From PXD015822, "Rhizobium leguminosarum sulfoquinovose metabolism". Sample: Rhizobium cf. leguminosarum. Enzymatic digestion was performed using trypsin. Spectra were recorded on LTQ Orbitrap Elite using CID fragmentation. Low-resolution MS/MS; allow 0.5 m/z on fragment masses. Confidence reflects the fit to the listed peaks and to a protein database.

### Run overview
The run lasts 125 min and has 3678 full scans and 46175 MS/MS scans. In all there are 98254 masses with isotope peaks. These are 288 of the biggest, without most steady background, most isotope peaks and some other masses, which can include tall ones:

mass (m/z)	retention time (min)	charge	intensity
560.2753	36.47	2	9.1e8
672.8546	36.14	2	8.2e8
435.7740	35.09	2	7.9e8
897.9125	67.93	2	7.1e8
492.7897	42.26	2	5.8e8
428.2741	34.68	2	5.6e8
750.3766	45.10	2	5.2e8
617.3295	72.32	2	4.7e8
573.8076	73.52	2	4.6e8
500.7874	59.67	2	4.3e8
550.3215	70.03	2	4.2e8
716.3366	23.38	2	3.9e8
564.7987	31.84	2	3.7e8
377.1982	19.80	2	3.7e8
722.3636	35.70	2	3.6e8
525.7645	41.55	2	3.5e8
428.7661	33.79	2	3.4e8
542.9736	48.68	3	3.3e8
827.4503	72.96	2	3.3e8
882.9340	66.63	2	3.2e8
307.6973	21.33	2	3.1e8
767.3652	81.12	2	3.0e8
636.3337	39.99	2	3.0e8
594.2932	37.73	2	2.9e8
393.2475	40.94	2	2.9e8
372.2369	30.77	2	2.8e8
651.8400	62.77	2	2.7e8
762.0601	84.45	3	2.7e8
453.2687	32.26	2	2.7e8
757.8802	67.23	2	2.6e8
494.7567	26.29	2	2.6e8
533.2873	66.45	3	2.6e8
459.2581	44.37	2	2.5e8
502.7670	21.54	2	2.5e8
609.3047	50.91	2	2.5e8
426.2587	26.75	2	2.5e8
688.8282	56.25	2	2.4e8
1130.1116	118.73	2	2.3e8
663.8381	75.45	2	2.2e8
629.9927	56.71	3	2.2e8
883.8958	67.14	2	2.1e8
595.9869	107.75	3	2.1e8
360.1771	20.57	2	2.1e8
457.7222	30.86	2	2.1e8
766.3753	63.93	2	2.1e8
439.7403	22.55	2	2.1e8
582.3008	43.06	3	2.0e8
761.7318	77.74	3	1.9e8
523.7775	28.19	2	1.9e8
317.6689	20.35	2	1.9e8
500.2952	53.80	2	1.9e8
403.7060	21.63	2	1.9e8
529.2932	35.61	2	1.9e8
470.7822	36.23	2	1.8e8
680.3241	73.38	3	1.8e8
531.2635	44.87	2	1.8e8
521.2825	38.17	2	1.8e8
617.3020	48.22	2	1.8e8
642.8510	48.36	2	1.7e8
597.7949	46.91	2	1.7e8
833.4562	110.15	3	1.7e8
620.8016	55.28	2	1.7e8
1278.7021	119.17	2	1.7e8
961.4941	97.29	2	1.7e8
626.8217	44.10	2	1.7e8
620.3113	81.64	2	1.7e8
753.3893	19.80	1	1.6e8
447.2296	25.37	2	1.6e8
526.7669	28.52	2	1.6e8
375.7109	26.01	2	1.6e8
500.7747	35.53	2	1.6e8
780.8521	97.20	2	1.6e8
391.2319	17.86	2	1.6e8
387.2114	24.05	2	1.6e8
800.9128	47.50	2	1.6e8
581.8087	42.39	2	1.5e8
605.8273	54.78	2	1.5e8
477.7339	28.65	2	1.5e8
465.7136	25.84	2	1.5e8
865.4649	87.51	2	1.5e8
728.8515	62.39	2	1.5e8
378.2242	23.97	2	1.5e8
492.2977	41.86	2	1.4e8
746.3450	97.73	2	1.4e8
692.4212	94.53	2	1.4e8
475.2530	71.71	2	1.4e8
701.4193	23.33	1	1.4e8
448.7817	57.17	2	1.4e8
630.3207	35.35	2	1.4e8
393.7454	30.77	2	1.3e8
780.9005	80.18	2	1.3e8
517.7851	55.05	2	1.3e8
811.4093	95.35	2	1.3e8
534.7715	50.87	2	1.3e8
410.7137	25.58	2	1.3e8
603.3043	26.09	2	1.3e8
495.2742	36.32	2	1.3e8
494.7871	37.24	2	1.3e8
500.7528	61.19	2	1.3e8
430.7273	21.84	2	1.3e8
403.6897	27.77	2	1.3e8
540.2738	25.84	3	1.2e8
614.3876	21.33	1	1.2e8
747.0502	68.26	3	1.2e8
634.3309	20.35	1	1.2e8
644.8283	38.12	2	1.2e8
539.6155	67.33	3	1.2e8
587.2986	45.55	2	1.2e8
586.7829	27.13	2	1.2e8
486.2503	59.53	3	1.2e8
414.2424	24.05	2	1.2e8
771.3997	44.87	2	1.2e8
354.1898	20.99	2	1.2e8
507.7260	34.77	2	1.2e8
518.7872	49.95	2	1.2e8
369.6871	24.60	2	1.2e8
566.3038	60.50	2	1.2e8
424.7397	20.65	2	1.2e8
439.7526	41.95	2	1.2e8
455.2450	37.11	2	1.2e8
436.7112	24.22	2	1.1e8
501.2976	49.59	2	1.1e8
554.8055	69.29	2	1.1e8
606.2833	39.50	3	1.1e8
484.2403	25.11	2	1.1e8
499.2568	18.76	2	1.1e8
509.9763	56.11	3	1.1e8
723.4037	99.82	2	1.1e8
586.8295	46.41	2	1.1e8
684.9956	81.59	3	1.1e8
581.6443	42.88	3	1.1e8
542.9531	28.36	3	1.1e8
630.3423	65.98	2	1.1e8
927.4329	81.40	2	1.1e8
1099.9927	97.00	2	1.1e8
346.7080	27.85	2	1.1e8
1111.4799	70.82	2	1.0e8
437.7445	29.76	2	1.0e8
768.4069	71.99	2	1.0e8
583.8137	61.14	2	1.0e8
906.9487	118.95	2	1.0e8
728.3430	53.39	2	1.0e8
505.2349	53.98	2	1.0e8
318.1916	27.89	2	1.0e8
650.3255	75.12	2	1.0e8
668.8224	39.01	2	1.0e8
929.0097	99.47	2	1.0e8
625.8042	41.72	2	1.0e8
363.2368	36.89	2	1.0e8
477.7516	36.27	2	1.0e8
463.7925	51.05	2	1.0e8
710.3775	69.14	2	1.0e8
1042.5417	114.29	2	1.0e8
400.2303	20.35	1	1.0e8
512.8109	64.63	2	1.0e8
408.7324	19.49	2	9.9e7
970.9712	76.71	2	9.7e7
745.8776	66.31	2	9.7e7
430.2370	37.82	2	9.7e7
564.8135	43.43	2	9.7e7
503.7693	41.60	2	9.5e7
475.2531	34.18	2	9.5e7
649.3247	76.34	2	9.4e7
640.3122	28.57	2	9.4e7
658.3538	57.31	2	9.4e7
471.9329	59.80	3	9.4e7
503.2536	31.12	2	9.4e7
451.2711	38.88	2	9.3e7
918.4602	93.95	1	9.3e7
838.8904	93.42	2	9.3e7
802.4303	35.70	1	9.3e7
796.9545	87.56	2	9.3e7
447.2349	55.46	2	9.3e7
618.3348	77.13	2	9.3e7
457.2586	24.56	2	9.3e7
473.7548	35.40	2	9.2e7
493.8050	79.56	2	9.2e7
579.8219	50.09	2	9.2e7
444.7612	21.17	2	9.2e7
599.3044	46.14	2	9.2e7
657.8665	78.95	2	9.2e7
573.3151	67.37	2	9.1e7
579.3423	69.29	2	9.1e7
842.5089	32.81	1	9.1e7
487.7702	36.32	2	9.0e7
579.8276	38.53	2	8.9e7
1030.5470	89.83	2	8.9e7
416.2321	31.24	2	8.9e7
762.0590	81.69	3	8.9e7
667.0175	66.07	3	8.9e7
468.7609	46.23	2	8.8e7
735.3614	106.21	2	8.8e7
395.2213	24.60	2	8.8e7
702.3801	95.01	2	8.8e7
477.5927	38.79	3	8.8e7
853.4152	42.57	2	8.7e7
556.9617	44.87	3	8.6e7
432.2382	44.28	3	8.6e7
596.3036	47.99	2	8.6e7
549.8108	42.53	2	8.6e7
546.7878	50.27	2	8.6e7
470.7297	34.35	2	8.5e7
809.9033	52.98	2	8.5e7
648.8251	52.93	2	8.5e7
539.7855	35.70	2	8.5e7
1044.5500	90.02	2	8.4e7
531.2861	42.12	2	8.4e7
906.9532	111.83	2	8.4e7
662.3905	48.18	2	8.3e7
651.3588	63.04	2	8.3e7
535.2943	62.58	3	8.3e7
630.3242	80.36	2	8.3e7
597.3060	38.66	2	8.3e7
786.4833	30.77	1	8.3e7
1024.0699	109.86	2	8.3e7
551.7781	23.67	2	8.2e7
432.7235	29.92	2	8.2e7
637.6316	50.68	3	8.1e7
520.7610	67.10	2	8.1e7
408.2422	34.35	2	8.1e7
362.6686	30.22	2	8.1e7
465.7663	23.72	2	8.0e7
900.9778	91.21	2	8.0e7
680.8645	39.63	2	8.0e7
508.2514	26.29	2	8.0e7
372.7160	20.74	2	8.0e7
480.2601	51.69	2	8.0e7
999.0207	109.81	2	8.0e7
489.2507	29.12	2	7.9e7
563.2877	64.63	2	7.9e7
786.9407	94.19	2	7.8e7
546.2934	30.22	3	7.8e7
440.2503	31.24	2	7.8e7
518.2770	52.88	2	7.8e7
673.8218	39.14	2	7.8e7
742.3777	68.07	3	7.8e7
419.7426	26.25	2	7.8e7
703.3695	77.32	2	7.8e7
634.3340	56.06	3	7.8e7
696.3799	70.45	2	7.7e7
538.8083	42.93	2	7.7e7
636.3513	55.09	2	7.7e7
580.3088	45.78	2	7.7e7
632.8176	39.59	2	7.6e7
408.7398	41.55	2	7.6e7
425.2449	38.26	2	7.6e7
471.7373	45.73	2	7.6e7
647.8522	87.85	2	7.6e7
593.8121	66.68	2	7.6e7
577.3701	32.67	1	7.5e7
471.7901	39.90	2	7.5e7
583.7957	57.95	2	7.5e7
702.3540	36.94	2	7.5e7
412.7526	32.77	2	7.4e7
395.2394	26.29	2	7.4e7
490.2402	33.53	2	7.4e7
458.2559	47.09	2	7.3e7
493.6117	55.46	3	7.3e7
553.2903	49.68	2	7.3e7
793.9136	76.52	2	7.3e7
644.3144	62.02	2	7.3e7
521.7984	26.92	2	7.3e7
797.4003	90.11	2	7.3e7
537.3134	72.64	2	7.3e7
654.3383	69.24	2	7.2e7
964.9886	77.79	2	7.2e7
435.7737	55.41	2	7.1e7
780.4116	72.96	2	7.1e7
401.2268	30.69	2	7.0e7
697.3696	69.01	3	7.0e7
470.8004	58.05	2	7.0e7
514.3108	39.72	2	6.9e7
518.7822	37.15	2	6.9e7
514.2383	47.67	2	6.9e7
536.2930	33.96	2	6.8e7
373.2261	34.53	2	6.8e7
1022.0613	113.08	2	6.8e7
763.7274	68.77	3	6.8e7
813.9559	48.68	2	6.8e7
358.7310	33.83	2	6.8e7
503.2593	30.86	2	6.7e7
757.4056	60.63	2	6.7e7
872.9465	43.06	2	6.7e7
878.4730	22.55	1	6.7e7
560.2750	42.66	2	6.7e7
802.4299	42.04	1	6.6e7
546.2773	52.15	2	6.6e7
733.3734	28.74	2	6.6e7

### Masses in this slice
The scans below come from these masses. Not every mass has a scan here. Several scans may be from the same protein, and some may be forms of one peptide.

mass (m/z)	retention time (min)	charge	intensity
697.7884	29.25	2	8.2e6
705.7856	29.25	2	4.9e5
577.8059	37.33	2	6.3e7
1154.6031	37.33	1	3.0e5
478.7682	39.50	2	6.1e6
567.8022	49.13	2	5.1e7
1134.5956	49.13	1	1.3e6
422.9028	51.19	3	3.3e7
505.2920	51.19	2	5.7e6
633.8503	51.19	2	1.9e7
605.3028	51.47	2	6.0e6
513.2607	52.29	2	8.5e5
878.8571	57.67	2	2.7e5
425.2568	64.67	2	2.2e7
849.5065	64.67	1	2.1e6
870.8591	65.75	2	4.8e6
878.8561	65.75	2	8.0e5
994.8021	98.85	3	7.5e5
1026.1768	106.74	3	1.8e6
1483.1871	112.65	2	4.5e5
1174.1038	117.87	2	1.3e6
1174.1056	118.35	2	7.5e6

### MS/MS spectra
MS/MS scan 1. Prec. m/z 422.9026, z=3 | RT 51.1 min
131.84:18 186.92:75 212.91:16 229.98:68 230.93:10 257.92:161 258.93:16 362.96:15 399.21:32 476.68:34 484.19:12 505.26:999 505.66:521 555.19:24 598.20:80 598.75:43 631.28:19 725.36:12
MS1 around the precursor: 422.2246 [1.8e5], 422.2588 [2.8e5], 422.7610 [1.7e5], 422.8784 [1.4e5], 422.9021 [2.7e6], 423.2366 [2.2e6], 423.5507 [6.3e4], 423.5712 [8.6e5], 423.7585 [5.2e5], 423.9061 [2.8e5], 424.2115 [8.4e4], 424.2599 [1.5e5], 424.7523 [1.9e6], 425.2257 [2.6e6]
Peptide call: AWGGGLGLASHLK
Assignment confidence: 0.99
Runners-up: -
Ions assigned: 229.98 [a2]; 257.92 [b2]; 399.21 [y12^3]; 476.68 [y10^2]; 505.26 [y11^2]; 555.19 [y5]; 598.20 [y12^2]; 725.36 [y7]

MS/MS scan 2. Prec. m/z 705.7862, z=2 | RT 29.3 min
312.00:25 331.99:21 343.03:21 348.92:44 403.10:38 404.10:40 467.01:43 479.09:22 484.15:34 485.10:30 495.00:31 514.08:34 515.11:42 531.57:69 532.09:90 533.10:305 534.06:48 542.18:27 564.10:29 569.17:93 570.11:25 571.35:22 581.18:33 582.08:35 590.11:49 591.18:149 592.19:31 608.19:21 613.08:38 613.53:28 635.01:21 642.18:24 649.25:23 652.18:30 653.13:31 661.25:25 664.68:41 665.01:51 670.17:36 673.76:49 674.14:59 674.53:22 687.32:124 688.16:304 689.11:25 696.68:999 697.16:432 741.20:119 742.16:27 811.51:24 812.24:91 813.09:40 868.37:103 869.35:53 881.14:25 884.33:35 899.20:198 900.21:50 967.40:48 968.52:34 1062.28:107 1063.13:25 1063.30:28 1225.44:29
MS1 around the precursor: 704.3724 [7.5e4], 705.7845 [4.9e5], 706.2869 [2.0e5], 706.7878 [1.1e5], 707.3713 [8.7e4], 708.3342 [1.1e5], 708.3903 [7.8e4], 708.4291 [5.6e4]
Peptide call: QGYYSAC[Carbamidomethyl]M[Oxidation]DTAK
Assignment confidence: 0.99
Runners-up: -
Ions assigned: 331.99 [b3-17]; 484.15 [a4]; 495.00 [b4-17]; 532.09 [y9^2]; 564.10 [y5-17]; 582.08 [b5-17]; 652.18 [b6-18]; 653.13 [b6-17]; 670.17 [b6]; 696.68 [parent-18^2]; 741.20 [y6]; 742.16 [y6+i]; 812.24 [y7]; 881.14 [y8-18]; 899.20 [y8]; 900.21 [y8+i]; 1062.28 [y9]; 1063.13 [y9+i]; 1225.44 [y10]

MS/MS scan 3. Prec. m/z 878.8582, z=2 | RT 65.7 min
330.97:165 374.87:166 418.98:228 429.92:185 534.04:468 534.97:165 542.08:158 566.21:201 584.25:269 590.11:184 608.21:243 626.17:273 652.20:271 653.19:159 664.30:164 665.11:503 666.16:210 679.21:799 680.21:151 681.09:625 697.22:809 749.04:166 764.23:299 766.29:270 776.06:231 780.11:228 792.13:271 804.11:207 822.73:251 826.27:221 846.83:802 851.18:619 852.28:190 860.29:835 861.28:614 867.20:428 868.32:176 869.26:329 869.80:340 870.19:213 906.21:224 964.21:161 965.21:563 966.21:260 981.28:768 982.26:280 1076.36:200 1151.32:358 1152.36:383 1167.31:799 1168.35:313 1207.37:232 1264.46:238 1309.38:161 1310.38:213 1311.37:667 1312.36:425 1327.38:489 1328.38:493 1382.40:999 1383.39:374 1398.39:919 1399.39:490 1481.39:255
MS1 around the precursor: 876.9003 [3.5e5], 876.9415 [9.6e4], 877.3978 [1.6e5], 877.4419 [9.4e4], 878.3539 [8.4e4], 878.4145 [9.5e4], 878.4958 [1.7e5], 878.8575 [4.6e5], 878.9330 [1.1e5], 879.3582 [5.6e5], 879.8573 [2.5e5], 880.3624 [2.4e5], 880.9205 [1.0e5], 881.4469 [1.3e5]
Peptide call: MGAVAC[Carbamidomethyl]WNSVM[Oxidation]DEDR
Assignment confidence: 0.98
Runners-up: -
Ions assigned: 330.97 [a4]; 418.98 [y3]; 534.04 [y4]; 534.97 [y4+i]; 584.25 [y9^2]; 590.11 [b6]; 664.30 [y10^2]; 681.09 [y5]; 780.11 [y6]; 867.20 [y7]; 868.32 [y7+i]; 869.80 [parent-18^2]; 964.21 [y8-17]; 981.28 [y8]; 982.26 [y8+i]; 1076.36 [b10]; 1167.31 [y9]; 1168.35 [y9+i]; 1309.38 [y10-18]; 1310.38 [y10-17 or a12]; 1327.38 [y10]; 1328.38 [y10+i]; 1398.39 [y11]; 1399.39 [y11+i]

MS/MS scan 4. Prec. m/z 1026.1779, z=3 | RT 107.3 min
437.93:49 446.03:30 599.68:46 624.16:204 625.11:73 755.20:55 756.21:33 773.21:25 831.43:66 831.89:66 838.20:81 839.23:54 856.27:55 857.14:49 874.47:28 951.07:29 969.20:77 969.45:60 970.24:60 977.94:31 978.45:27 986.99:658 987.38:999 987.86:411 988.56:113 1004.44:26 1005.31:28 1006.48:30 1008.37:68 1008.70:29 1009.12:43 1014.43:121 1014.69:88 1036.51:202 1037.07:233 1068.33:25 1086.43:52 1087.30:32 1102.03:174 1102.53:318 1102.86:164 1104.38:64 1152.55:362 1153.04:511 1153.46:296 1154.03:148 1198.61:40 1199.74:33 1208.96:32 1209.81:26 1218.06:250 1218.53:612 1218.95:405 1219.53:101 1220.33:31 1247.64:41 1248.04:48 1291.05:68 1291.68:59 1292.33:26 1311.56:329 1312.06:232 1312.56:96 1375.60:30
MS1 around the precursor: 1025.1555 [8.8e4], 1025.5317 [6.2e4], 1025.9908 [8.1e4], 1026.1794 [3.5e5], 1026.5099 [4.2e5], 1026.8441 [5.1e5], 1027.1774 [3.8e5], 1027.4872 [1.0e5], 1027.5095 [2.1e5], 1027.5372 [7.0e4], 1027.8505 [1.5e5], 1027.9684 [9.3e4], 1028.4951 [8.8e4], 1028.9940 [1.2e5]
Peptide call: EPTQWMTMVPTIYNADTLGIRPDLTGR
Assignment confidence: 0.90
Runners-up: -
Ions assigned: 624.16 [b5-18]; 625.11 [b5-18+i]; 773.21 [b6]; 831.43 [y15^2]; 838.20 [b14-18^2]; 856.27 [b7-18]; 874.47 [b7]; 986.99 [y18^2]; 1005.31 [b8]; 1036.51 [y19^2]; 1086.43 [b9-18]; 1087.30 [b9-18+i]; 1102.53 [y20^2]; 1104.38 [b9]; 1153.04 [y21^2]; 1198.61 [y11]; 1199.74 [y11+i]; 1218.53 [y22^2]; 1311.56 [y23^2]

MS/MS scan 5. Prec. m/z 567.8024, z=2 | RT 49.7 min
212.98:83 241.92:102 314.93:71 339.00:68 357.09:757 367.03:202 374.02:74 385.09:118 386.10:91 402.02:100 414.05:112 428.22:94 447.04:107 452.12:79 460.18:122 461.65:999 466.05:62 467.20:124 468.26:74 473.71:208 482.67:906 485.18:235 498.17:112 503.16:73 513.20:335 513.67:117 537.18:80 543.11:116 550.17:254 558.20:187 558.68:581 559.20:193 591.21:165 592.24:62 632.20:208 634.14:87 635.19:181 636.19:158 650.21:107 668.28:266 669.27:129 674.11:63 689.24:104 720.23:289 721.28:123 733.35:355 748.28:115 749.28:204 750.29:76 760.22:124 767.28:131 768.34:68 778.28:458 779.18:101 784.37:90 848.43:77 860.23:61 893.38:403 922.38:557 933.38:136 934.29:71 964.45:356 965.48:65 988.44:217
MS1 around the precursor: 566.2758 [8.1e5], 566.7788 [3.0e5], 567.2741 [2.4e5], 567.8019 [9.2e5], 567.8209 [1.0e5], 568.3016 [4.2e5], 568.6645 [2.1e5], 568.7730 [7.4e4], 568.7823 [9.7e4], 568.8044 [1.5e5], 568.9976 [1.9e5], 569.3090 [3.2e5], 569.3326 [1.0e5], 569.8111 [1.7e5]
Peptide call: GIAC[Carbamidomethyl]TFQPLK
Assignment confidence: 0.99
Runners-up: -
Ions assigned: 357.09 [y3]; 374.02 [a4]; 402.02 [b4]; 467.20 [y4-18]; 482.67 [y8^2]; 485.18 [y4 or b5-18]; 503.16 [b5]; 558.68 [parent-18^2]; 632.20 [b6-18 or y5]; 650.21 [b6]; 733.35 [y6]; 760.22 [b7-18]; 778.28 [b7]; 779.18 [b7+i]; 893.38 [y7]; 964.45 [y8]; 965.48 [y8+i]; 988.44 [b9]

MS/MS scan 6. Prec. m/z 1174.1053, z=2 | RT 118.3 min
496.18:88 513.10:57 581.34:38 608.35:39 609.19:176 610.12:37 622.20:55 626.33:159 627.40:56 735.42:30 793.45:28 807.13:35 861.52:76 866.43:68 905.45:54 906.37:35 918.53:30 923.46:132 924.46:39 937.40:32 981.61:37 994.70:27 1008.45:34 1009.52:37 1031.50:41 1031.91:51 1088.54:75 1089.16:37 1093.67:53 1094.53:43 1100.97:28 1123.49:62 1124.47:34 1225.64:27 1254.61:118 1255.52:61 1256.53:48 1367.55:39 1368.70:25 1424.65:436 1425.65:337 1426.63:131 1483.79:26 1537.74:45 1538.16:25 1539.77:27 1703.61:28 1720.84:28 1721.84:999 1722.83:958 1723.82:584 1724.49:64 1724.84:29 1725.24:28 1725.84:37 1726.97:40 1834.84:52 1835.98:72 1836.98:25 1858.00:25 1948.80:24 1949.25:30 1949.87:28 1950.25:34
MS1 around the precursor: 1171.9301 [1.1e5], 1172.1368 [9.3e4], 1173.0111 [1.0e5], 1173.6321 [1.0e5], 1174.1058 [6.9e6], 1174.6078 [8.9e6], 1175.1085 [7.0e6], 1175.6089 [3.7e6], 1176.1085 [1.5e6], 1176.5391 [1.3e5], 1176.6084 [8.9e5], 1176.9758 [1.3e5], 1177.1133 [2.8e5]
Peptide call: TAILNIPSIGIMDAAMIMEASGK
Assignment confidence: 0.60
Runners-up: TAILNIPSIGIMDAAMIM[Oxidation]EAAGK, 0.40
Ions assigned (first sequence): 496.18 [b5-17]; 608.35 [b6-18]; 609.19 [b6-17]; 610.12 [b6-17+i]; 622.20 [y6]; 626.33 [b6]; 627.40 [b6+i]; 735.42 [y7]; 793.45 [b8-17]; 861.52 [y17^2]; 866.43 [y8]; 905.45 [b9-18]; 906.37 [b9-18+i]; 923.46 [b9]; 924.46 [b9+i]; 937.40 [y9]; 1008.45 [y10]; 1031.50 [y20^2]; 1093.67 [b11]; 1094.53 [b11+i]; 1123.49 [y11]; 1124.47 [y11+i]; 1254.61 [y12]; 1255.52 [y12+i]; 1367.55 [y13]; 1368.70 [y13+i]; 1424.65 [y14]; 1425.65 [y14+i]; 1537.74 [y15]; 1721.84 [y17]; 1722.83 [y17+i]; 1725.84 [b17]; 1726.97 [b17+i]; 1834.84 [y18]; 1835.98 [y18+i]

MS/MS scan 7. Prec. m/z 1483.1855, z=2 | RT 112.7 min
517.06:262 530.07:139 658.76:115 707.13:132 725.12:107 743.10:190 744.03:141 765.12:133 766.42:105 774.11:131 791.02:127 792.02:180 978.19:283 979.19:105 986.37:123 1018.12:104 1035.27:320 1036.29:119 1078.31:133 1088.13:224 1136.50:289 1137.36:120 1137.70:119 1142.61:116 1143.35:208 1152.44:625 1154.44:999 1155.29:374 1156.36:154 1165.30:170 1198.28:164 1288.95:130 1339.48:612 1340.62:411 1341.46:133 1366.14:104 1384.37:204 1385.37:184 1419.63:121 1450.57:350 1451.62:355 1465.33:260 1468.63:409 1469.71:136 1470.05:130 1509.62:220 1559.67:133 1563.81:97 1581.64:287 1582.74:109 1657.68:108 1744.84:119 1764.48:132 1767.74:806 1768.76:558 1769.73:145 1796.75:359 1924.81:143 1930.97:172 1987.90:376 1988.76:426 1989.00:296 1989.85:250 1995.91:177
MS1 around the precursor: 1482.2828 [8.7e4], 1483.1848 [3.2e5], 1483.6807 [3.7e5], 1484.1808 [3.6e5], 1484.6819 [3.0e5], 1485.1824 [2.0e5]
Peptide call: [Gln->pyro-Glu]-QFMSADEWGYWIEGKPAAGDILSPEGK
Assignment confidence: 0.99
Runners-up: -
Ions assigned: 517.06 [y5]; 530.07 [b5-18]; 774.11 [b7-18]; 792.02 [b7]; 978.19 [b8]; 979.19 [b8+i]; 986.37 [y10]; 1018.12 [b9-17]; 1035.27 [b9]; 1036.29 [b9+i]; 1136.50 [y12-18]; 1137.36 [y12-18+i]; 1152.44 [y21^2]; 1154.44 [y12]; 1155.29 [y12+i]; 1198.28 [b10]; 1288.95 [y24^2]; 1339.48 [y14]; 1340.62 [y14+i]; 1384.37 [b11]; 1385.37 [b11+i]; 1451.62 [y15-17]; 1468.63 [y15]; 1469.71 [y15+i]; 1581.64 [y16]; 1582.74 [y16+i]; 1767.74 [y17]; 1768.76 [y17+i]; 1930.97 [y18]; 1987.90 [y19]; 1988.76 [y19+i]

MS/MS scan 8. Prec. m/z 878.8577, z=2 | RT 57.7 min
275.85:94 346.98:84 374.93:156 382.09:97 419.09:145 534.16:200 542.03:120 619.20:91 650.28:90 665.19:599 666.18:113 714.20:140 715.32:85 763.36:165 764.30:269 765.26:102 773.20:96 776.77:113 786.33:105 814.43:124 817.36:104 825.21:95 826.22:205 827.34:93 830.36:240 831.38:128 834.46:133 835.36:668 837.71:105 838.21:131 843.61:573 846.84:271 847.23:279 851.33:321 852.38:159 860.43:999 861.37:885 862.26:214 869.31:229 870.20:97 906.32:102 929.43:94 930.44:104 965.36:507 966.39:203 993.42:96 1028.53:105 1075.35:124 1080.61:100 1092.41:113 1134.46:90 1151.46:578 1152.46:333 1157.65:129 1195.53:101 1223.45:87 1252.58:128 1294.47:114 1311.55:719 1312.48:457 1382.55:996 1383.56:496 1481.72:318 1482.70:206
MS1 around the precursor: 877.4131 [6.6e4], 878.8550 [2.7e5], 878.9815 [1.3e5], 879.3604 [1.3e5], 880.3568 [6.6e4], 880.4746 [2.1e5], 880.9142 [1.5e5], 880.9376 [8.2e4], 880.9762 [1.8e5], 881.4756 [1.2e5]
Peptide call: M[Oxidation]GAVAC[Carbamidomethyl]WNSVMDEDR
Assignment confidence: 0.99
Runners-up: -
Ions assigned: 419.09 [y3]; 534.16 [y4]; 665.19 [y5]; 666.18 [y5+i]; 764.30 [y6]; 765.26 [y6+i]; 776.77 [y13^2]; 851.33 [y7]; 852.38 [y7+i]; 906.32 [b8]; 965.36 [y8]; 966.39 [y8+i]; 993.42 [b9]; 1075.35 [b10-17]; 1092.41 [b10]; 1134.46 [y9-17]; 1151.46 [y9]; 1152.46 [y9+i]; 1195.53 [a11]; 1223.45 [b11]; 1294.47 [y10-17]; 1311.55 [y10]; 1312.48 [y10+i]; 1382.55 [y11]; 1383.56 [y11+i]; 1481.72 [y12]; 1482.70 [y12+i]

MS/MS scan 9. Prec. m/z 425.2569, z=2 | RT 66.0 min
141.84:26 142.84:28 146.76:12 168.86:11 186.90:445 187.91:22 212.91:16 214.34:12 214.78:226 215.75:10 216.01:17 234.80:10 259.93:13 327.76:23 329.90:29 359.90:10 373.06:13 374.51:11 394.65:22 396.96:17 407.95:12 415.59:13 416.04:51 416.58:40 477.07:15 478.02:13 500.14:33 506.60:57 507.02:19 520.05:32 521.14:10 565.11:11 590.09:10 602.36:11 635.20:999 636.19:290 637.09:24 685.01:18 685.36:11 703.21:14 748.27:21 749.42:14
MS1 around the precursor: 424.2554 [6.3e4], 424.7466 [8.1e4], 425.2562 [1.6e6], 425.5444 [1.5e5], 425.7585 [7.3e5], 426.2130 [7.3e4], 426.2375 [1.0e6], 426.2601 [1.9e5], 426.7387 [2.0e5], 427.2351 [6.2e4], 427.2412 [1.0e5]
Peptide call: TIDFLIK
Assignment confidence: 0.99
Runners-up: -
Ions assigned: 186.90 [a2]; 214.78 [b2]; 329.90 [b3]; 416.04 [parent-18^2]; 520.05 [y4]; 521.14 [y4+i]; 635.20 [y5]; 636.19 [y5+i]; 748.27 [y6]

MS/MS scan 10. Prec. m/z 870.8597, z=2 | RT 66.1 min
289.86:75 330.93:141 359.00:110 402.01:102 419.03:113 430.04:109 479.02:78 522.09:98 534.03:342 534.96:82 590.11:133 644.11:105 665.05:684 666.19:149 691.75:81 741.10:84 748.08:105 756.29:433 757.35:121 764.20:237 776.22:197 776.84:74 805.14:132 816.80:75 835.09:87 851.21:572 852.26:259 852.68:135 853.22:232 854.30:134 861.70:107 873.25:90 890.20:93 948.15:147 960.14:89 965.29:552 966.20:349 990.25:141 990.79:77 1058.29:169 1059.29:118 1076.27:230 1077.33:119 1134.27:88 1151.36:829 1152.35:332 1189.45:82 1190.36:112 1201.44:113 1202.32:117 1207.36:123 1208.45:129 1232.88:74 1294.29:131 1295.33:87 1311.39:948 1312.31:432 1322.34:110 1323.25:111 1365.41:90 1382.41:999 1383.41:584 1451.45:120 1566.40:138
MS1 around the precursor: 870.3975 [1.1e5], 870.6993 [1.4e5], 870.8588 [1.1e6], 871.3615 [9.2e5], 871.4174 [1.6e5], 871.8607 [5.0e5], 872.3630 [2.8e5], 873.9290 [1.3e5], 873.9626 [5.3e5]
Compared with scan 8, the neutral mass is about 16.00 Da lighter. Recurring here: scan 8's y5, y6, y7, y8, y9, y10, y11 and y13^2. Shifted by that mass: that scan's b8 to 890.20, b10 to 1076.27, b11 to 1207.36.
Peptide call: MGAVAC[Carbamidomethyl]WNSVMDEDR
Assignment confidence: 0.99
Runners-up: -
Ions assigned: 289.86 [y2]; 359.00 [b4]; 402.01 [y3-17 or a5]; 419.03 [y3]; 430.04 [b5]; 534.03 [y4]; 534.96 [y4+i]; 590.11 [b6]; 665.05 [y5]; 666.19 [y5+i]; 691.75 [y11^2]; 741.10 [y12^2]; 764.20 [y6]; 776.22 [b7]; 776.84 [y13^2]; 805.14 [y14^2]; 851.21 [y7]; 852.26 [y7+i]; 861.70 [parent-18^2]; 873.25 [b8-17]; 890.20 [b8]; 965.29 [y8]; 966.20 [y8+i]; 1058.29 [b10-18]; 1076.27 [b10]; 1077.33 [b10+i]; 1151.36 [y9]; 1152.35 [y9+i]; 1189.45 [b11-18]; 1190.36 [b11-17]; 1207.36 [b11]; 1311.39 [y10]; 1312.31 [y10+i]; 1322.34 [b12]; 1323.25 [b12+i]; 1365.41 [y11-17]; 1382.41 [y11]; 1383.41 [y11+i]; 1451.45 [b13]; 1566.40 [b14]

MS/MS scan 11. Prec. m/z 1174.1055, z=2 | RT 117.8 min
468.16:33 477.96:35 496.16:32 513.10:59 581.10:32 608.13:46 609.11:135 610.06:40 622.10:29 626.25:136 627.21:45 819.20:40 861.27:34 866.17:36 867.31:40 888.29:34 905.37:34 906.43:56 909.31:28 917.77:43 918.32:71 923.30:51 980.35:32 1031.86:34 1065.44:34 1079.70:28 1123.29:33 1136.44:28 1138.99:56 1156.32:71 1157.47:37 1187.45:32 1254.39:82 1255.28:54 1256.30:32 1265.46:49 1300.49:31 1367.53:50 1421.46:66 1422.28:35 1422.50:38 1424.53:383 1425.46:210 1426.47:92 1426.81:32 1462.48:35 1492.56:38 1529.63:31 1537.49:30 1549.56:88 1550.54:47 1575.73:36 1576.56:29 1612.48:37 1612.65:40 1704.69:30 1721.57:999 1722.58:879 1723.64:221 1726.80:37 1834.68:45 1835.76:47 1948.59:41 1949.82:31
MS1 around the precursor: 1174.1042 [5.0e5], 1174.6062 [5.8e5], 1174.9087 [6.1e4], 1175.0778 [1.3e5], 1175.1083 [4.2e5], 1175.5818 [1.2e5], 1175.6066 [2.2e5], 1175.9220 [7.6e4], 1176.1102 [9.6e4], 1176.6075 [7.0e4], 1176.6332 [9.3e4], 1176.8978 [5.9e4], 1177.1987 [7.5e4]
Peptide call: TAILNIPSIGIMDAAMIMEASGK
Assignment confidence: 0.55
Runners-up: TAILNIPSIGIMDAAMIM[Oxidation]EAAGK, 0.40
Ions assigned (first sequence): 496.16 [b5-17]; 513.10 [b5]; 608.13 [b6-18]; 609.11 [b6-17]; 610.06 [b6-17+i]; 622.10 [y6]; 626.25 [b6]; 627.21 [b6+i]; 861.27 [y17^2]; 866.17 [y8]; 905.37 [b9-18]; 906.43 [b9-17]; 917.77 [y18^2]; 923.30 [b9]; 980.35 [b10]; 1254.39 [y12]; 1255.28 [y12+i]; 1367.53 [y13]; 1424.53 [y14]; 1425.46 [y14+i]; 1537.49 [y15]; 1612.65 [b16]; 1704.69 [y17-17]; 1721.57 [y17]; 1722.58 [y17+i]; 1834.68 [y18]; 1835.76 [y18+i]

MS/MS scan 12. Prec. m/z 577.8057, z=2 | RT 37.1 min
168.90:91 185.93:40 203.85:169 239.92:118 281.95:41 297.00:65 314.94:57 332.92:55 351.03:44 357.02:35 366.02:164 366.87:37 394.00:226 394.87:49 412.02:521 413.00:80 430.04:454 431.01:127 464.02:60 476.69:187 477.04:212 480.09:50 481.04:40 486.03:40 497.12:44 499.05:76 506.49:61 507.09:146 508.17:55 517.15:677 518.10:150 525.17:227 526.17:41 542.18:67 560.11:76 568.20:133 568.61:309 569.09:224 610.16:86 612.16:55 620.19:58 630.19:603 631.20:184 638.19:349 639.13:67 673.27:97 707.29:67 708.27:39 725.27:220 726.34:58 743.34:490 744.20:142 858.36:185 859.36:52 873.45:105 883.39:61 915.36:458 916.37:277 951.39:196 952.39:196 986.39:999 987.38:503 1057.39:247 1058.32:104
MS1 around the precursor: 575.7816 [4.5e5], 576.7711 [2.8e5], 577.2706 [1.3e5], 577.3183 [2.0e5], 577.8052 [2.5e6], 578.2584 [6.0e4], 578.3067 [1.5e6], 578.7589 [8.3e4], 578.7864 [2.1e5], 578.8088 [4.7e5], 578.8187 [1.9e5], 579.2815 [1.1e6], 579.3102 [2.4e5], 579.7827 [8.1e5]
Peptide call: PAAGDILSPEGK
Assignment confidence: 0.99
Runners-up: -
Ions assigned: 168.90 [b2]; 185.93 [y2-18]; 239.92 [b3]; 297.00 [b4]; 332.92 [y3]; 394.00 [b5-18]; 394.87 [b5-18+i]; 412.02 [b5]; 413.00 [b5+i]; 430.04 [y4]; 431.01 [y4+i]; 497.12 [a6]; 499.05 [y5-18]; 507.09 [b6-18]; 517.15 [y5]; 518.10 [y5+i]; 525.17 [b6]; 526.17 [b6+i]; 568.61 [parent-18^2]; 612.16 [y6-18]; 620.19 [b7-18]; 630.19 [y6]; 631.20 [y6+i]; 638.19 [b7]; 639.13 [b7+i]; 707.29 [b8-18]; 725.27 [b8]; 743.34 [y7]; 744.20 [y7+i]; 858.36 [y8]; 859.36 [y8+i]; 915.36 [y9]; 916.37 [y9+i]; 951.39 [b10]; 986.39 [y10]; 987.38 [y10+i]; 1057.39 [y11]; 1058.32 [y11+i]

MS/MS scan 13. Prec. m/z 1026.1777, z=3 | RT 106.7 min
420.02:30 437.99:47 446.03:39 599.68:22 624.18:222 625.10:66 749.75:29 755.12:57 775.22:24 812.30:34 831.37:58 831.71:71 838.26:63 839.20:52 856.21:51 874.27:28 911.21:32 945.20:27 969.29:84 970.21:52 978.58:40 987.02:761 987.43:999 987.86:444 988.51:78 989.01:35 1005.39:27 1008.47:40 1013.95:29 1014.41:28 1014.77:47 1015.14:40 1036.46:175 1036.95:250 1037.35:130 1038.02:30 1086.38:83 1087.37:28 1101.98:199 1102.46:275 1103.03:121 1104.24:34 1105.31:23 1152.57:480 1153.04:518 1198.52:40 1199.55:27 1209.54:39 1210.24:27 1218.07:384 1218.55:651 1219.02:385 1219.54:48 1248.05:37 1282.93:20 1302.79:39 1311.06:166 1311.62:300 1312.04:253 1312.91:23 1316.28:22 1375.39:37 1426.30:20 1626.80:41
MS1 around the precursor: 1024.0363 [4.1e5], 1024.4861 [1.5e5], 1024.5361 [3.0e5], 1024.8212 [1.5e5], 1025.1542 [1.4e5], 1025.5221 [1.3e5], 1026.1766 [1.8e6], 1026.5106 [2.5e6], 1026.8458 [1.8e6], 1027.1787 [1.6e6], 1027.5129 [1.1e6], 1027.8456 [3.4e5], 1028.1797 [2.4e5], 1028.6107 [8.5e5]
The same precursor as scan 4. Shared peaks include scan 4's y11, y15^2, y18^2, y19^2, y20^2, y21^2, y22^2 and y23^2.
Peptide call: EPTQWMTMVPTIYNADTLGIRPDLTGR
Assignment confidence: 0.99
Runners-up: -
Ions assigned: 624.18 [b5-18]; 625.10 [b5-18+i]; 831.71 [y15^2]; 874.27 [b7]; 987.02 [y18^2]; 1005.39 [b8]; 1036.95 [y19^2]; 1086.38 [b9-18]; 1102.46 [y20^2]; 1153.04 [y21^2]; 1198.52 [y11]; 1199.55 [y11+i]; 1210.24 [b21^2]; 1218.55 [y22^2]; 1311.62 [y23^2]; 1316.28 [b23^2]; 1375.39 [y24^2]

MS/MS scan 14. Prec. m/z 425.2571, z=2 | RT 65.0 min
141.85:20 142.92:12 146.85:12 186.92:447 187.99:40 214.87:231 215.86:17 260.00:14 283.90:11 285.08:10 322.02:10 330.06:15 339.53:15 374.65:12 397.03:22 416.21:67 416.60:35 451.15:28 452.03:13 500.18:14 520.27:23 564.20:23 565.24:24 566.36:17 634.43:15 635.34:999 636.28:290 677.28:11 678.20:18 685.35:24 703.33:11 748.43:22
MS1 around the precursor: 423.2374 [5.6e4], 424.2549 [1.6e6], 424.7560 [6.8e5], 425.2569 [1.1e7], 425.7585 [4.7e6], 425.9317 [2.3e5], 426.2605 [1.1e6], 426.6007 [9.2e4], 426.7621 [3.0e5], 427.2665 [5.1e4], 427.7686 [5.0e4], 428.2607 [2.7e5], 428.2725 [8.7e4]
Same precursor as scan 9. The peaks in common include that scan's b2, y4, y5 and y6.
Peptide call: TIDFLIK
Assignment confidence: 0.95
Runners-up: -
Ions assigned: 186.92 [a2]; 214.87 [b2]; 416.21 [parent-18^2]; 520.27 [y4]; 635.34 [y5]; 636.28 [y5+i]; 685.35 [b6-18]; 703.33 [b6]; 748.43 [y6]

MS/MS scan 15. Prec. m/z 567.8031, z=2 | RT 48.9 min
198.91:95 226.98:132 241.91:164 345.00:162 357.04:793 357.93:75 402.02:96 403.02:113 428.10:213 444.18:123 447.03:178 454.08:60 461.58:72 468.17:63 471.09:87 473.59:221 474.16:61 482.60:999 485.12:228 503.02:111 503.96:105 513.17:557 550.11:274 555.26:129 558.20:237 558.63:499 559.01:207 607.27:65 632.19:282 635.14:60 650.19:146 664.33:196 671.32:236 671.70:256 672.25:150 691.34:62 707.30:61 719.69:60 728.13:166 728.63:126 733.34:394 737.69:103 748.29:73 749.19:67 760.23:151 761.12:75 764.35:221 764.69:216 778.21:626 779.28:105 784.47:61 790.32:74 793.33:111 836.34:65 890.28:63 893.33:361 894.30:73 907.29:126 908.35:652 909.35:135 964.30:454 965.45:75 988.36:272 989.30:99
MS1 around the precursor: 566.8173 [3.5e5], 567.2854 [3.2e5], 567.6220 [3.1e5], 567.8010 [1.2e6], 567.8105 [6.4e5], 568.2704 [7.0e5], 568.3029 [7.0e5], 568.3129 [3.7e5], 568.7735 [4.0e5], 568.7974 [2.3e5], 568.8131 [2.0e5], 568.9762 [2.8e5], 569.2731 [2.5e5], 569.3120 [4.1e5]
Same precursor as scan 5. The peaks in common include scan 5's b6, b7, b9, y3, y6, y7, y8 and y8^2.
Peptide call: GIAC[Carbamidomethyl]TFQPLK
Assignment confidence: 0.99
Runners-up: -
Ions assigned: 241.91 [b3]; 357.04 [y3]; 357.93 [y3+i]; 402.02 [b4]; 447.03 [y7^2]; 468.17 [y4-17]; 482.60 [y8^2]; 485.12 [y4]; 503.02 [b5]; 558.63 [parent-18^2]; 632.19 [y5]; 650.19 [b6]; 733.34 [y6]; 760.23 [b7-18]; 778.21 [b7]; 779.28 [b7+i]; 893.33 [y7]; 894.30 [y7+i]; 964.30 [y8]; 965.45 [y8+i]; 988.36 [b9]; 989.30 [b9+i]

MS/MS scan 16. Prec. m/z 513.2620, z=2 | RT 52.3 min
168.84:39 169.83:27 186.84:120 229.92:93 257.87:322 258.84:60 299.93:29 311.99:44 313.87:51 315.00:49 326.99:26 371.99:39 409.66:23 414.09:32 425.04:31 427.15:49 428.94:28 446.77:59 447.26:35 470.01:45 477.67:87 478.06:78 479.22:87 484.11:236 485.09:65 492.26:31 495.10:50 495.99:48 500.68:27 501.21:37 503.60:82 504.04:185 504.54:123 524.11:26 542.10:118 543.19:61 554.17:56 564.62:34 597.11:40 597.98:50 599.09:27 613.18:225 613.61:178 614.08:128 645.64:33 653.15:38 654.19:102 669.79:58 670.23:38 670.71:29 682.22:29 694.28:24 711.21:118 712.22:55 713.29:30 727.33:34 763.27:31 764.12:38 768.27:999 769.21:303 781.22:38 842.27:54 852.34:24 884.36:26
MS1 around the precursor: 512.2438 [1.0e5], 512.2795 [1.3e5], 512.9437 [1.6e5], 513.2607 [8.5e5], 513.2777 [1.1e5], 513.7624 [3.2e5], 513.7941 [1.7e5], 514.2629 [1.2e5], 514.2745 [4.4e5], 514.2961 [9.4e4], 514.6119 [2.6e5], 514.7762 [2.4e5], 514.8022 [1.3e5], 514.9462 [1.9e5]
Against scan 1, the neutral mass is about 241.18 Da lighter. Shared peaks include scan 1's b2. Shifted by that mass, divided by the ion's charge: that scan's y7 to 484.11 (y5 here), y12^2 to 477.67 (y10^2 here).
Peptide call: AWGGGLGLASH
Assignment confidence: 0.99
Runners-up: -
Ions assigned: 229.92 [a2]; 257.87 [b2]; 315.00 [b3]; 371.99 [b4]; 427.15 [y4]; 477.67 [y10^2]; 484.11 [y5]; 485.09 [y5+i]; 504.04 [parent-18^2]; 524.11 [b6-18]; 542.10 [b6]; 597.11 [y6]; 654.19 [y7]; 694.28 [b8-18]; 711.21 [y8]; 768.27 [y9]; 769.21 [y9+i]; 842.27 [a10]; 852.34 [b10-18]

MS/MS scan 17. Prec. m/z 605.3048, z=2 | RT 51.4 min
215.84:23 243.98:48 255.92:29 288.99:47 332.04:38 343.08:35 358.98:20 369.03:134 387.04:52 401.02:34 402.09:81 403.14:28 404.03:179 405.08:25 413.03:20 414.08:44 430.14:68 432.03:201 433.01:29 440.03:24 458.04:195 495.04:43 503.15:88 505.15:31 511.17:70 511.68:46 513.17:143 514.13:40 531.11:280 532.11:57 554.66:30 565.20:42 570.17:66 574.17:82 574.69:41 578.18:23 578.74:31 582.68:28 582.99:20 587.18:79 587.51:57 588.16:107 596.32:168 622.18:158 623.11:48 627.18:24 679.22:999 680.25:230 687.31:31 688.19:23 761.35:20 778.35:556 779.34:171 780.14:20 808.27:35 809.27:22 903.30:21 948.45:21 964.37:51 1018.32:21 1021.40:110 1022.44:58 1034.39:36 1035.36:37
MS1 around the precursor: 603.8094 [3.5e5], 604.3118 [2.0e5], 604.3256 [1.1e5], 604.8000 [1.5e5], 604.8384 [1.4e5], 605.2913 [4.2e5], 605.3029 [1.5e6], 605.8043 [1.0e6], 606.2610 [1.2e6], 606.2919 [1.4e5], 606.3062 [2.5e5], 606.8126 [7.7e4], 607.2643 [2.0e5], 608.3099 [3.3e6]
Peptide call: TSGWVGGYLNR
Assignment confidence: 0.99
Runners-up: -
Ions assigned: 288.99 [y2]; 402.09 [y3]; 403.14 [y3+i]; 404.03 [a4]; 414.08 [b4-18]; 432.03 [b4]; 433.01 [b4+i]; 503.15 [a5]; 511.17 [y9^2]; 513.17 [b5-18]; 514.13 [b5-18+i]; 531.11 [b5]; 532.11 [b5+i]; 554.66 [y10^2]; 565.20 [y4]; 570.17 [b6-18]; 588.16 [b6]; 596.32 [parent-18^2]; 622.18 [y5]; 623.11 [y5+i]; 627.18 [b7-18]; 679.22 [y6]; 680.25 [y6+i]; 761.35 [y7-17]; 778.35 [y7]; 779.34 [y7+i]; 808.27 [b8]; 809.27 [b8+i]; 903.30 [b9-18]; 964.37 [y8]; 1018.32 [b10-17]; 1021.40 [y9]; 1022.44 [y9+i]; 1035.36 [b10]

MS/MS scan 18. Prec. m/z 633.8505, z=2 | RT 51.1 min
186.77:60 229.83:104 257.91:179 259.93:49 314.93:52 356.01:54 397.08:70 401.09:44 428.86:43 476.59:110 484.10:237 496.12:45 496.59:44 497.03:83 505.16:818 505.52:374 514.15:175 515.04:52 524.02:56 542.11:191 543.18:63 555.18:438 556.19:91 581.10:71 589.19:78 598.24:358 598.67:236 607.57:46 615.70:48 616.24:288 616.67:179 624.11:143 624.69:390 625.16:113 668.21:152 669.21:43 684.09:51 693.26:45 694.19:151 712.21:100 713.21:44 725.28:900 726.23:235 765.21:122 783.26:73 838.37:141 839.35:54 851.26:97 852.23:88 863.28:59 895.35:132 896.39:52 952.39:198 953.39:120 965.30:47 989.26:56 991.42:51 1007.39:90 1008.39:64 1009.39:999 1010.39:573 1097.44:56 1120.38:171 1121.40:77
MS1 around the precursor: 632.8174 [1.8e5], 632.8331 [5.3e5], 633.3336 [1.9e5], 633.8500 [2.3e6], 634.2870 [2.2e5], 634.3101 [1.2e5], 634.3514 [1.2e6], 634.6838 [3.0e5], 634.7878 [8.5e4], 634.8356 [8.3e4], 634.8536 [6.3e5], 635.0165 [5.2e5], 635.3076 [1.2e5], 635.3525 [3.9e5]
Same neutral mass as scan 1, at another charge and at about the same time. Recurring here: that scan's b2, y5, y7, y10^2, y11^2 and y12^2.
Peptide call: AWGGGLGLASHLK
Assignment confidence: 0.99
Runners-up: -
Ions assigned: 229.83 [a2]; 257.91 [b2]; 259.93 [y2]; 314.93 [b3]; 397.08 [y3]; 401.09 [a5]; 476.59 [y10^2]; 484.10 [y4]; 496.12 [y11-18^2]; 505.16 [y11^2]; 514.15 [a6]; 524.02 [b6-18]; 542.11 [b6]; 543.18 [b6+i]; 555.18 [y5]; 556.19 [y5+i]; 581.10 [b7-18]; 589.19 [y12-18^2]; 598.24 [y12^2]; 624.69 [parent-18^2]; 668.21 [y6]; 669.21 [y6+i]; 694.19 [b8-18]; 712.21 [b8]; 713.21 [b8+i]; 725.28 [y7]; 726.23 [y7+i]; 765.21 [b9-18]; 783.26 [b9]; 838.37 [y8]; 839.35 [y8+i]; 895.35 [y9]; 896.39 [y9+i]; 952.39 [y10]; 953.39 [y10+i]; 989.26 [b11-18]; 991.42 [y11-18]; 1007.39 [b11]; 1008.39 [b11+i]; 1009.39 [y11]; 1010.39 [y11+i]; 1120.38 [b12]; 1121.40 [b12+i]

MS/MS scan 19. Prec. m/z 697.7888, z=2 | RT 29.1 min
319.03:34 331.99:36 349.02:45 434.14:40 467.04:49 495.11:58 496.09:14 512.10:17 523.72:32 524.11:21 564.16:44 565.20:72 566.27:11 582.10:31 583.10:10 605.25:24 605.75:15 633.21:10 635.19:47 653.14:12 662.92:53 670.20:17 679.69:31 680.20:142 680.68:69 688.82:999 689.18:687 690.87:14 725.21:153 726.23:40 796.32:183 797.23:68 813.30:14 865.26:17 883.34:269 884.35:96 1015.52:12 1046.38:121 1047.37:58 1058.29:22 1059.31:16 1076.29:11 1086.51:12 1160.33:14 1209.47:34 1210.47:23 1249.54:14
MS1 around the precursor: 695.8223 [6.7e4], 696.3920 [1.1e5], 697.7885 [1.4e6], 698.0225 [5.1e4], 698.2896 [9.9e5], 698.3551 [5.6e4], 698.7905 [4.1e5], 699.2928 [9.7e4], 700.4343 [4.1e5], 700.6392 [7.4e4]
Compared with scan 2, the neutral mass is about 15.99 Da lighter. The peaks in common include that scan's b6. Shifted by that mass, divided by the ion's charge: scan 2's y6 to 725.21, y7 to 796.32, y8 to 883.34, y9 to 1046.38, y9^2 to 523.72.
Peptide call: QGYYSAC[Carbamidomethyl]MDTAK
Assignment confidence: 0.99
Runners-up: -
Ions assigned: 319.03 [y3]; 331.99 [b3-17]; 349.02 [b3]; 434.14 [y4]; 495.11 [b4-17]; 496.09 [b4-17+i]; 523.72 [y9^2]; 565.20 [y5]; 566.27 [y5+i]; 582.10 [b5-17]; 583.10 [b5-17+i]; 605.25 [y10^2]; 670.20 [b6]; 688.82 [parent-18^2]; 725.21 [y6]; 726.23 [y6+i]; 796.32 [y7]; 797.23 [y7+i]; 865.26 [y8-18]; 883.34 [y8]; 884.35 [y8+i]; 1046.38 [y9]; 1047.37 [y9+i]; 1058.29 [b9-18]; 1076.29 [b9]; 1209.47 [y10]; 1210.47 [y10+i]

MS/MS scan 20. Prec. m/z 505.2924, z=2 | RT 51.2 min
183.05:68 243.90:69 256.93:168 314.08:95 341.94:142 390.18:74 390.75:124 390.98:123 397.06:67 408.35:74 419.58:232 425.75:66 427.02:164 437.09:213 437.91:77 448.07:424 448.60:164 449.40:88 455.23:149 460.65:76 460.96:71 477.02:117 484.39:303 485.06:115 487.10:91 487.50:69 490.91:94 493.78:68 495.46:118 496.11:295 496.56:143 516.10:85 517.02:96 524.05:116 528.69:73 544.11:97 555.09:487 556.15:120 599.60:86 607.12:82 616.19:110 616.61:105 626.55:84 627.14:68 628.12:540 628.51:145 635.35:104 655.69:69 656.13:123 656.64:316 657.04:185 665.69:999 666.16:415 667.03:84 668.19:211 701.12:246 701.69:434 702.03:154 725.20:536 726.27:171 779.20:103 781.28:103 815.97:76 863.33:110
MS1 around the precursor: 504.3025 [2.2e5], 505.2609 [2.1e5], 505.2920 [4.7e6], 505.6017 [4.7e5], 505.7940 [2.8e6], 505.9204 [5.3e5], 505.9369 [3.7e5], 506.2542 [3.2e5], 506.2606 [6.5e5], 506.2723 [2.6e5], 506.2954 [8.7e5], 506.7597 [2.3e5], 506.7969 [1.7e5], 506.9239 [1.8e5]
Against scan 18, the neutral mass is about 257.12 Da lighter. The two peak together, so the shorter may have broken off the longer in the ion source. The peaks in common include scan 18's y3, y5, y6 and y7. Moved by the same mass: scan 18's b12 to 863.33 (b10 here).
Peptide call: GGGLGLASHLK
Assignment confidence: 0.99
Runners-up: -
Ions assigned: 256.93 [a4]; 341.94 [b5]; 397.06 [y3]; 419.58 [y8^2]; 437.09 [b6-18]; 437.91 [b6-18+i]; 448.07 [y9^2]; 496.11 [parent-18^2]; 555.09 [y5]; 556.15 [y5+i]; 668.19 [y6]; 725.20 [y7]; 726.27 [y7+i]; 863.33 [b10]

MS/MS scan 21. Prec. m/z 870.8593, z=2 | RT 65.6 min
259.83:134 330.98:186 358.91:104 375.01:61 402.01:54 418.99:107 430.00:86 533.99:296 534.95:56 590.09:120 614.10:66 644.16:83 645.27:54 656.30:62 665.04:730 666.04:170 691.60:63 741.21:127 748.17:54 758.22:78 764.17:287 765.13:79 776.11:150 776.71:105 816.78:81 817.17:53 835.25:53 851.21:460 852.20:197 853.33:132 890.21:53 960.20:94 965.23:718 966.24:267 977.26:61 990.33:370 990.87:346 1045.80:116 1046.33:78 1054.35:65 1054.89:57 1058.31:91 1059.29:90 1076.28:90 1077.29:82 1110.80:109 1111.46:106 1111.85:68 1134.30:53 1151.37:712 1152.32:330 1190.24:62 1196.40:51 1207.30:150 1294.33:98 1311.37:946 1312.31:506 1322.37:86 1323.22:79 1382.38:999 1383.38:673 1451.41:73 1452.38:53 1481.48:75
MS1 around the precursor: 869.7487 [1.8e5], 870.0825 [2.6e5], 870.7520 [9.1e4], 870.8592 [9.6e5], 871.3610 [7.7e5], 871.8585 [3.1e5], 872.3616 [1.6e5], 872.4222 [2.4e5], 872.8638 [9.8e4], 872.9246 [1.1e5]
Same precursor as scan 10. The peaks in common include scan 10's y7, y8, y9, y10, y11, y11^2, y12^2 and y13^2.
Peptide call: MGAVAC[Carbamidomethyl]WNSVMDEDR
Assignment confidence: 0.99
Runners-up: -
Ions assigned: 259.83 [b3]; 330.98 [a4]; 358.91 [b4]; 418.99 [y3]; 430.00 [b5]; 533.99 [y4]; 534.95 [y4+i]; 590.09 [b6]; 656.30 [y10^2]; 665.04 [y5]; 666.04 [y5+i]; 691.60 [y11^2]; 741.21 [y12^2]; 748.17 [a7]; 758.22 [b7-18]; 764.17 [y6]; 765.13 [y6+i]; 776.11 [b7]; 776.71 [y13^2]; 851.21 [y7]; 852.20 [y7+i]; 890.21 [b8]; 960.20 [b9-17]; 965.23 [y8]; 966.24 [y8+i]; 977.26 [b9]; 1058.31 [b10-18]; 1076.28 [b10]; 1134.30 [y9-17]; 1151.37 [y9]; 1152.32 [y9+i]; 1190.24 [b11-17]; 1207.30 [b11]; 1294.33 [y10-17]; 1311.37 [y10]; 1312.31 [y10+i]; 1322.37 [b12]; 1323.22 [b12+i]; 1382.38 [y11]; 1383.38 [y11+i]; 1451.41 [b13]; 1452.38 [b13+i]; 1481.48 [y12]

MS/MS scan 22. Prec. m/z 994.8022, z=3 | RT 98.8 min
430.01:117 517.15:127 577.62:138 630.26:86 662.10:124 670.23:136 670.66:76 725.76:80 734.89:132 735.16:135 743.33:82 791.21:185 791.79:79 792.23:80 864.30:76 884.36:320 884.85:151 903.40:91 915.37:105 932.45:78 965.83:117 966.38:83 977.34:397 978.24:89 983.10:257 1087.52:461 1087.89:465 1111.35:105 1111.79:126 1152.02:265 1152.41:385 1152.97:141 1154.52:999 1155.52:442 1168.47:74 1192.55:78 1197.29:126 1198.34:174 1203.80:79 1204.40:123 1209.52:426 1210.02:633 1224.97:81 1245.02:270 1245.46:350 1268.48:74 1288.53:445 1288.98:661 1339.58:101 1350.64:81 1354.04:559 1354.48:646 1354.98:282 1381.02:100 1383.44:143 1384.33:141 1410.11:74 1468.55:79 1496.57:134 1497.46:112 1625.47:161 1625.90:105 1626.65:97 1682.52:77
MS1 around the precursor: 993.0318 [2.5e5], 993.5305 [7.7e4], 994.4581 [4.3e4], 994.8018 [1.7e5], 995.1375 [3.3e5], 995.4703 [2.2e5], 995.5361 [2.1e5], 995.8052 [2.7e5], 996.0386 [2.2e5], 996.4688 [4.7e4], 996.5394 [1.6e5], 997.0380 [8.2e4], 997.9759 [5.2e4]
Relative to scan 7, the neutral mass is about 17.03 Da heavier. The peaks in common include that scan's y5, y12, y14, y15, y21^2 and y24^2.
Peptide call: QFMSADEWGYWIEGKPAAGDILSPEGK
Assignment confidence: 0.99
Runners-up: -
Ions assigned: 430.01 [y8^2 or y4]; 517.15 [y5]; 630.26 [y6]; 670.23 [y14^2]; 735.16 [y15^2]; 743.33 [y7]; 791.79 [y16^2]; 884.36 [y17^2]; 903.40 [y25^3]; 915.37 [y9 or b15^2]; 965.83 [y18^2]; 977.34 [b8-18]; 978.24 [b8-18+i]; 1087.89 [y20^2]; 1152.41 [y21^2]; 1154.52 [y12]; 1155.52 [y12+i]; 1210.02 [y22^2]; 1245.46 [y23^2]; 1288.98 [y24^2]; 1339.58 [y14]; 1354.48 [y25^2]; 1383.44 [b11-18]; 1384.33 [b11-18+i]; 1468.55 [y15]; 1496.57 [b12-18]; 1497.46 [b12-18+i]

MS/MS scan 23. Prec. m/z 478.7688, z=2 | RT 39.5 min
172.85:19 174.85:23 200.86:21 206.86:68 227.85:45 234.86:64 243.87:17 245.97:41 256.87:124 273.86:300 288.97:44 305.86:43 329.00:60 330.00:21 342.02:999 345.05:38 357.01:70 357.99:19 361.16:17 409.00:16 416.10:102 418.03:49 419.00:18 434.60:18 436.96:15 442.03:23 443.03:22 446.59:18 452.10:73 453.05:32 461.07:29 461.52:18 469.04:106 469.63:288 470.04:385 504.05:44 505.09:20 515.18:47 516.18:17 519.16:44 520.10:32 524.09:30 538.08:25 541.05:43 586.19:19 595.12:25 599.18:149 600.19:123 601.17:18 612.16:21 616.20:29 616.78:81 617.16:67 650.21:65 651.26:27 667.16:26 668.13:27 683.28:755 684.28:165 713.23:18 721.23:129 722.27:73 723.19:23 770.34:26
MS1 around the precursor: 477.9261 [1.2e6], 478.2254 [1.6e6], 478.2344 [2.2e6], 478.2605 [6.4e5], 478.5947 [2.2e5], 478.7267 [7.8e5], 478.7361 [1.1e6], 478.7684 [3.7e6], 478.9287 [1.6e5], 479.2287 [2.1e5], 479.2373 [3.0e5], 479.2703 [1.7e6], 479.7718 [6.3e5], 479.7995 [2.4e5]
Peptide call: WSPAVAAVR
Assignment confidence: 0.99
Runners-up: -
Ions assigned: 245.97 [a2]; 273.86 [b2 or y2]; 342.02 [y7^2]; 345.05 [y3]; 416.10 [y4]; 442.03 [b4]; 470.04 [parent-18^2]; 515.18 [y5]; 516.18 [y5+i]; 541.05 [b5]; 612.16 [b6]; 683.28 [y7]; 684.28 [y7+i]; 770.34 [y8]

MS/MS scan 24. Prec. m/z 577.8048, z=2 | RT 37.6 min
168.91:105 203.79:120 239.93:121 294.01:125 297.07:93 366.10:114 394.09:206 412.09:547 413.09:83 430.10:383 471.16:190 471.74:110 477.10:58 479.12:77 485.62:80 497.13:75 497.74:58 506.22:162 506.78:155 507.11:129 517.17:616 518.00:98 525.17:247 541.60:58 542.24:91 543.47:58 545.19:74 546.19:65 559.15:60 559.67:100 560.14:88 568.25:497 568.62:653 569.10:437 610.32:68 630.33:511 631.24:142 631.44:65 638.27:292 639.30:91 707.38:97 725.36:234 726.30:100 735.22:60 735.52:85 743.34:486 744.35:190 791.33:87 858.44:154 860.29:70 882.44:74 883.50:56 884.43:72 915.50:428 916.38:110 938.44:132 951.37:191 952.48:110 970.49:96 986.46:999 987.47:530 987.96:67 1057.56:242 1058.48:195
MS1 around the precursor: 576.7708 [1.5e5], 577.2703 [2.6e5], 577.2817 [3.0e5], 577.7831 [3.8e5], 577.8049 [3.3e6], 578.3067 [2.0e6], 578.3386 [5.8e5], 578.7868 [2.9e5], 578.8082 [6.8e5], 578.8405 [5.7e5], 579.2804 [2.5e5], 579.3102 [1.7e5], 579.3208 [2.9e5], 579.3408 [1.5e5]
Same precursor as scan 12. The peaks in common include scan 12's y4, y5, y6, y7, y8, y9, y10 and y11.
Peptide call: PAAGDILSPEGK
Assignment confidence: 0.99
Runners-up: -
Ions assigned: 168.91 [b2]; 239.93 [b3]; 297.07 [b4]; 394.09 [b5-18]; 412.09 [b5]; 430.10 [y4]; 497.13 [a6]; 517.17 [y5]; 518.00 [y5+i]; 525.17 [b6]; 568.62 [parent-18^2]; 610.32 [a7]; 630.33 [y6]; 631.24 [y6+i]; 638.27 [b7]; 639.30 [b7+i]; 707.38 [b8-18]; 725.36 [b8 or y7-18]; 743.34 [y7]; 744.35 [y7+i]; 858.44 [y8]; 915.50 [y9]; 916.38 [y9+i]; 951.37 [b10]; 952.48 [b10+i]; 986.46 [y10]; 987.47 [y10+i]; 1057.56 [y11]; 1058.48 [y11+i]

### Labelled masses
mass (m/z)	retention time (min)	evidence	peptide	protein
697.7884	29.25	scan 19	QGYYSAC[Carbamidomethyl]MDTAK	Extracellular solute-binding protein (A0A7Y2R5P1)
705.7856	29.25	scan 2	QGYYSAC[Carbamidomethyl]M[Oxidation]DTAK	Extracellular solute-binding protein (A0A7Y2R5P1)
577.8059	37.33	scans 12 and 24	PAAGDILSPEGK	Extracellular solute-binding protein (A0A7Y2R5P1)
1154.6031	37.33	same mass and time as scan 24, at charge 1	PAAGDILSPEGK	Extracellular solute-binding protein (A0A7Y2R5P1)
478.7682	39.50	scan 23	WSPAVAAVR	Extracellular solute-binding protein (A0A7Y2R5P1)
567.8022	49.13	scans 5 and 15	GIAC[Carbamidomethyl]TFQPLK	Extracellular solute-binding protein (A0A7Y2R5P1)
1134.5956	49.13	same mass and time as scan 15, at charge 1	GIAC[Carbamidomethyl]TFQPLK	Extracellular solute-binding protein (A0A7Y2R5P1)
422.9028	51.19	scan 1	AWGGGLGLASHLK	Extracellular solute-binding protein (A0A7Y2R5P1)
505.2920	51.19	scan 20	GGGLGLASHLK	Extracellular solute-binding protein (A0A7Y2R5P1)
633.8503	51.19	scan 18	AWGGGLGLASHLK	Extracellular solute-binding protein (A0A7Y2R5P1)
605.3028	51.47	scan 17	TSGWVGGYLNR	Extracellular solute-binding protein (A0A7Y2R5P1)
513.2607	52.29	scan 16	AWGGGLGLASH	Extracellular solute-binding protein (A0A7Y2R5P1)
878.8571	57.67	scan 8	M[Oxidation]GAVAC[Carbamidomethyl]WNSVMDEDR	Extracellular solute-binding protein (A0A7Y2R5P1)
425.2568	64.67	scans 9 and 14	TIDFLIK	Extracellular solute-binding protein (A0A7Y2R5P1)
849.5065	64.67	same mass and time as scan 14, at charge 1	TIDFLIK	Extracellular solute-binding protein (A0A7Y2R5P1)
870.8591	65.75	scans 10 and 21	MGAVAC[Carbamidomethyl]WNSVMDEDR	Extracellular solute-binding protein (A0A7Y2R5P1)
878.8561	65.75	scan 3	MGAVAC[Carbamidomethyl]WNSVM[Oxidation]DEDR	Extracellular solute-binding protein (A0A7Y2R5P1)
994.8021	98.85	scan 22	QFMSADEWGYWIEGKPAAGDILSPEGK	Extracellular solute-binding protein (A0A7Y2R5P1)
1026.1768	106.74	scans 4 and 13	EPTQWMTMVPTIYNADTLGIRPDLTGR	Extracellular solute-binding protein (A0A7Y2R5P1)
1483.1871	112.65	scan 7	[Gln->pyro-Glu]-QFMSADEWGYWIEGKPAAGDILSPEGK	Extracellular solute-binding protein (A0A7Y2R5P1)
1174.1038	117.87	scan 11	TAILNIPSIGIMDAAMIMEASGK (uncertain)	Extracellular solute-binding protein (A0A7Y2R5P1), if the peptide is right
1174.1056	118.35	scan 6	TAILNIPSIGIMDAAMIMEASGK (uncertain)	Extracellular solute-binding protein (A0A7Y2R5P1), if the peptide is right

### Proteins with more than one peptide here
- Scans 1, 2, 3, 4, 5, 7, 8, 9, 10, 12, 13, 14, 15, 16, 17, 18, 19, 20, 21, 22, 23 and 24: 12 peptides of Extracellular solute-binding protein (HLI17_16235, A0A7Y2R5P1, Rhizobium laguerreae). These scans cover residues 167-193, 249-255, 287-295, 298-307, 312-324, 339-388 and 406-420 of its 432 residues. Scans 6 and 11 may belong here too.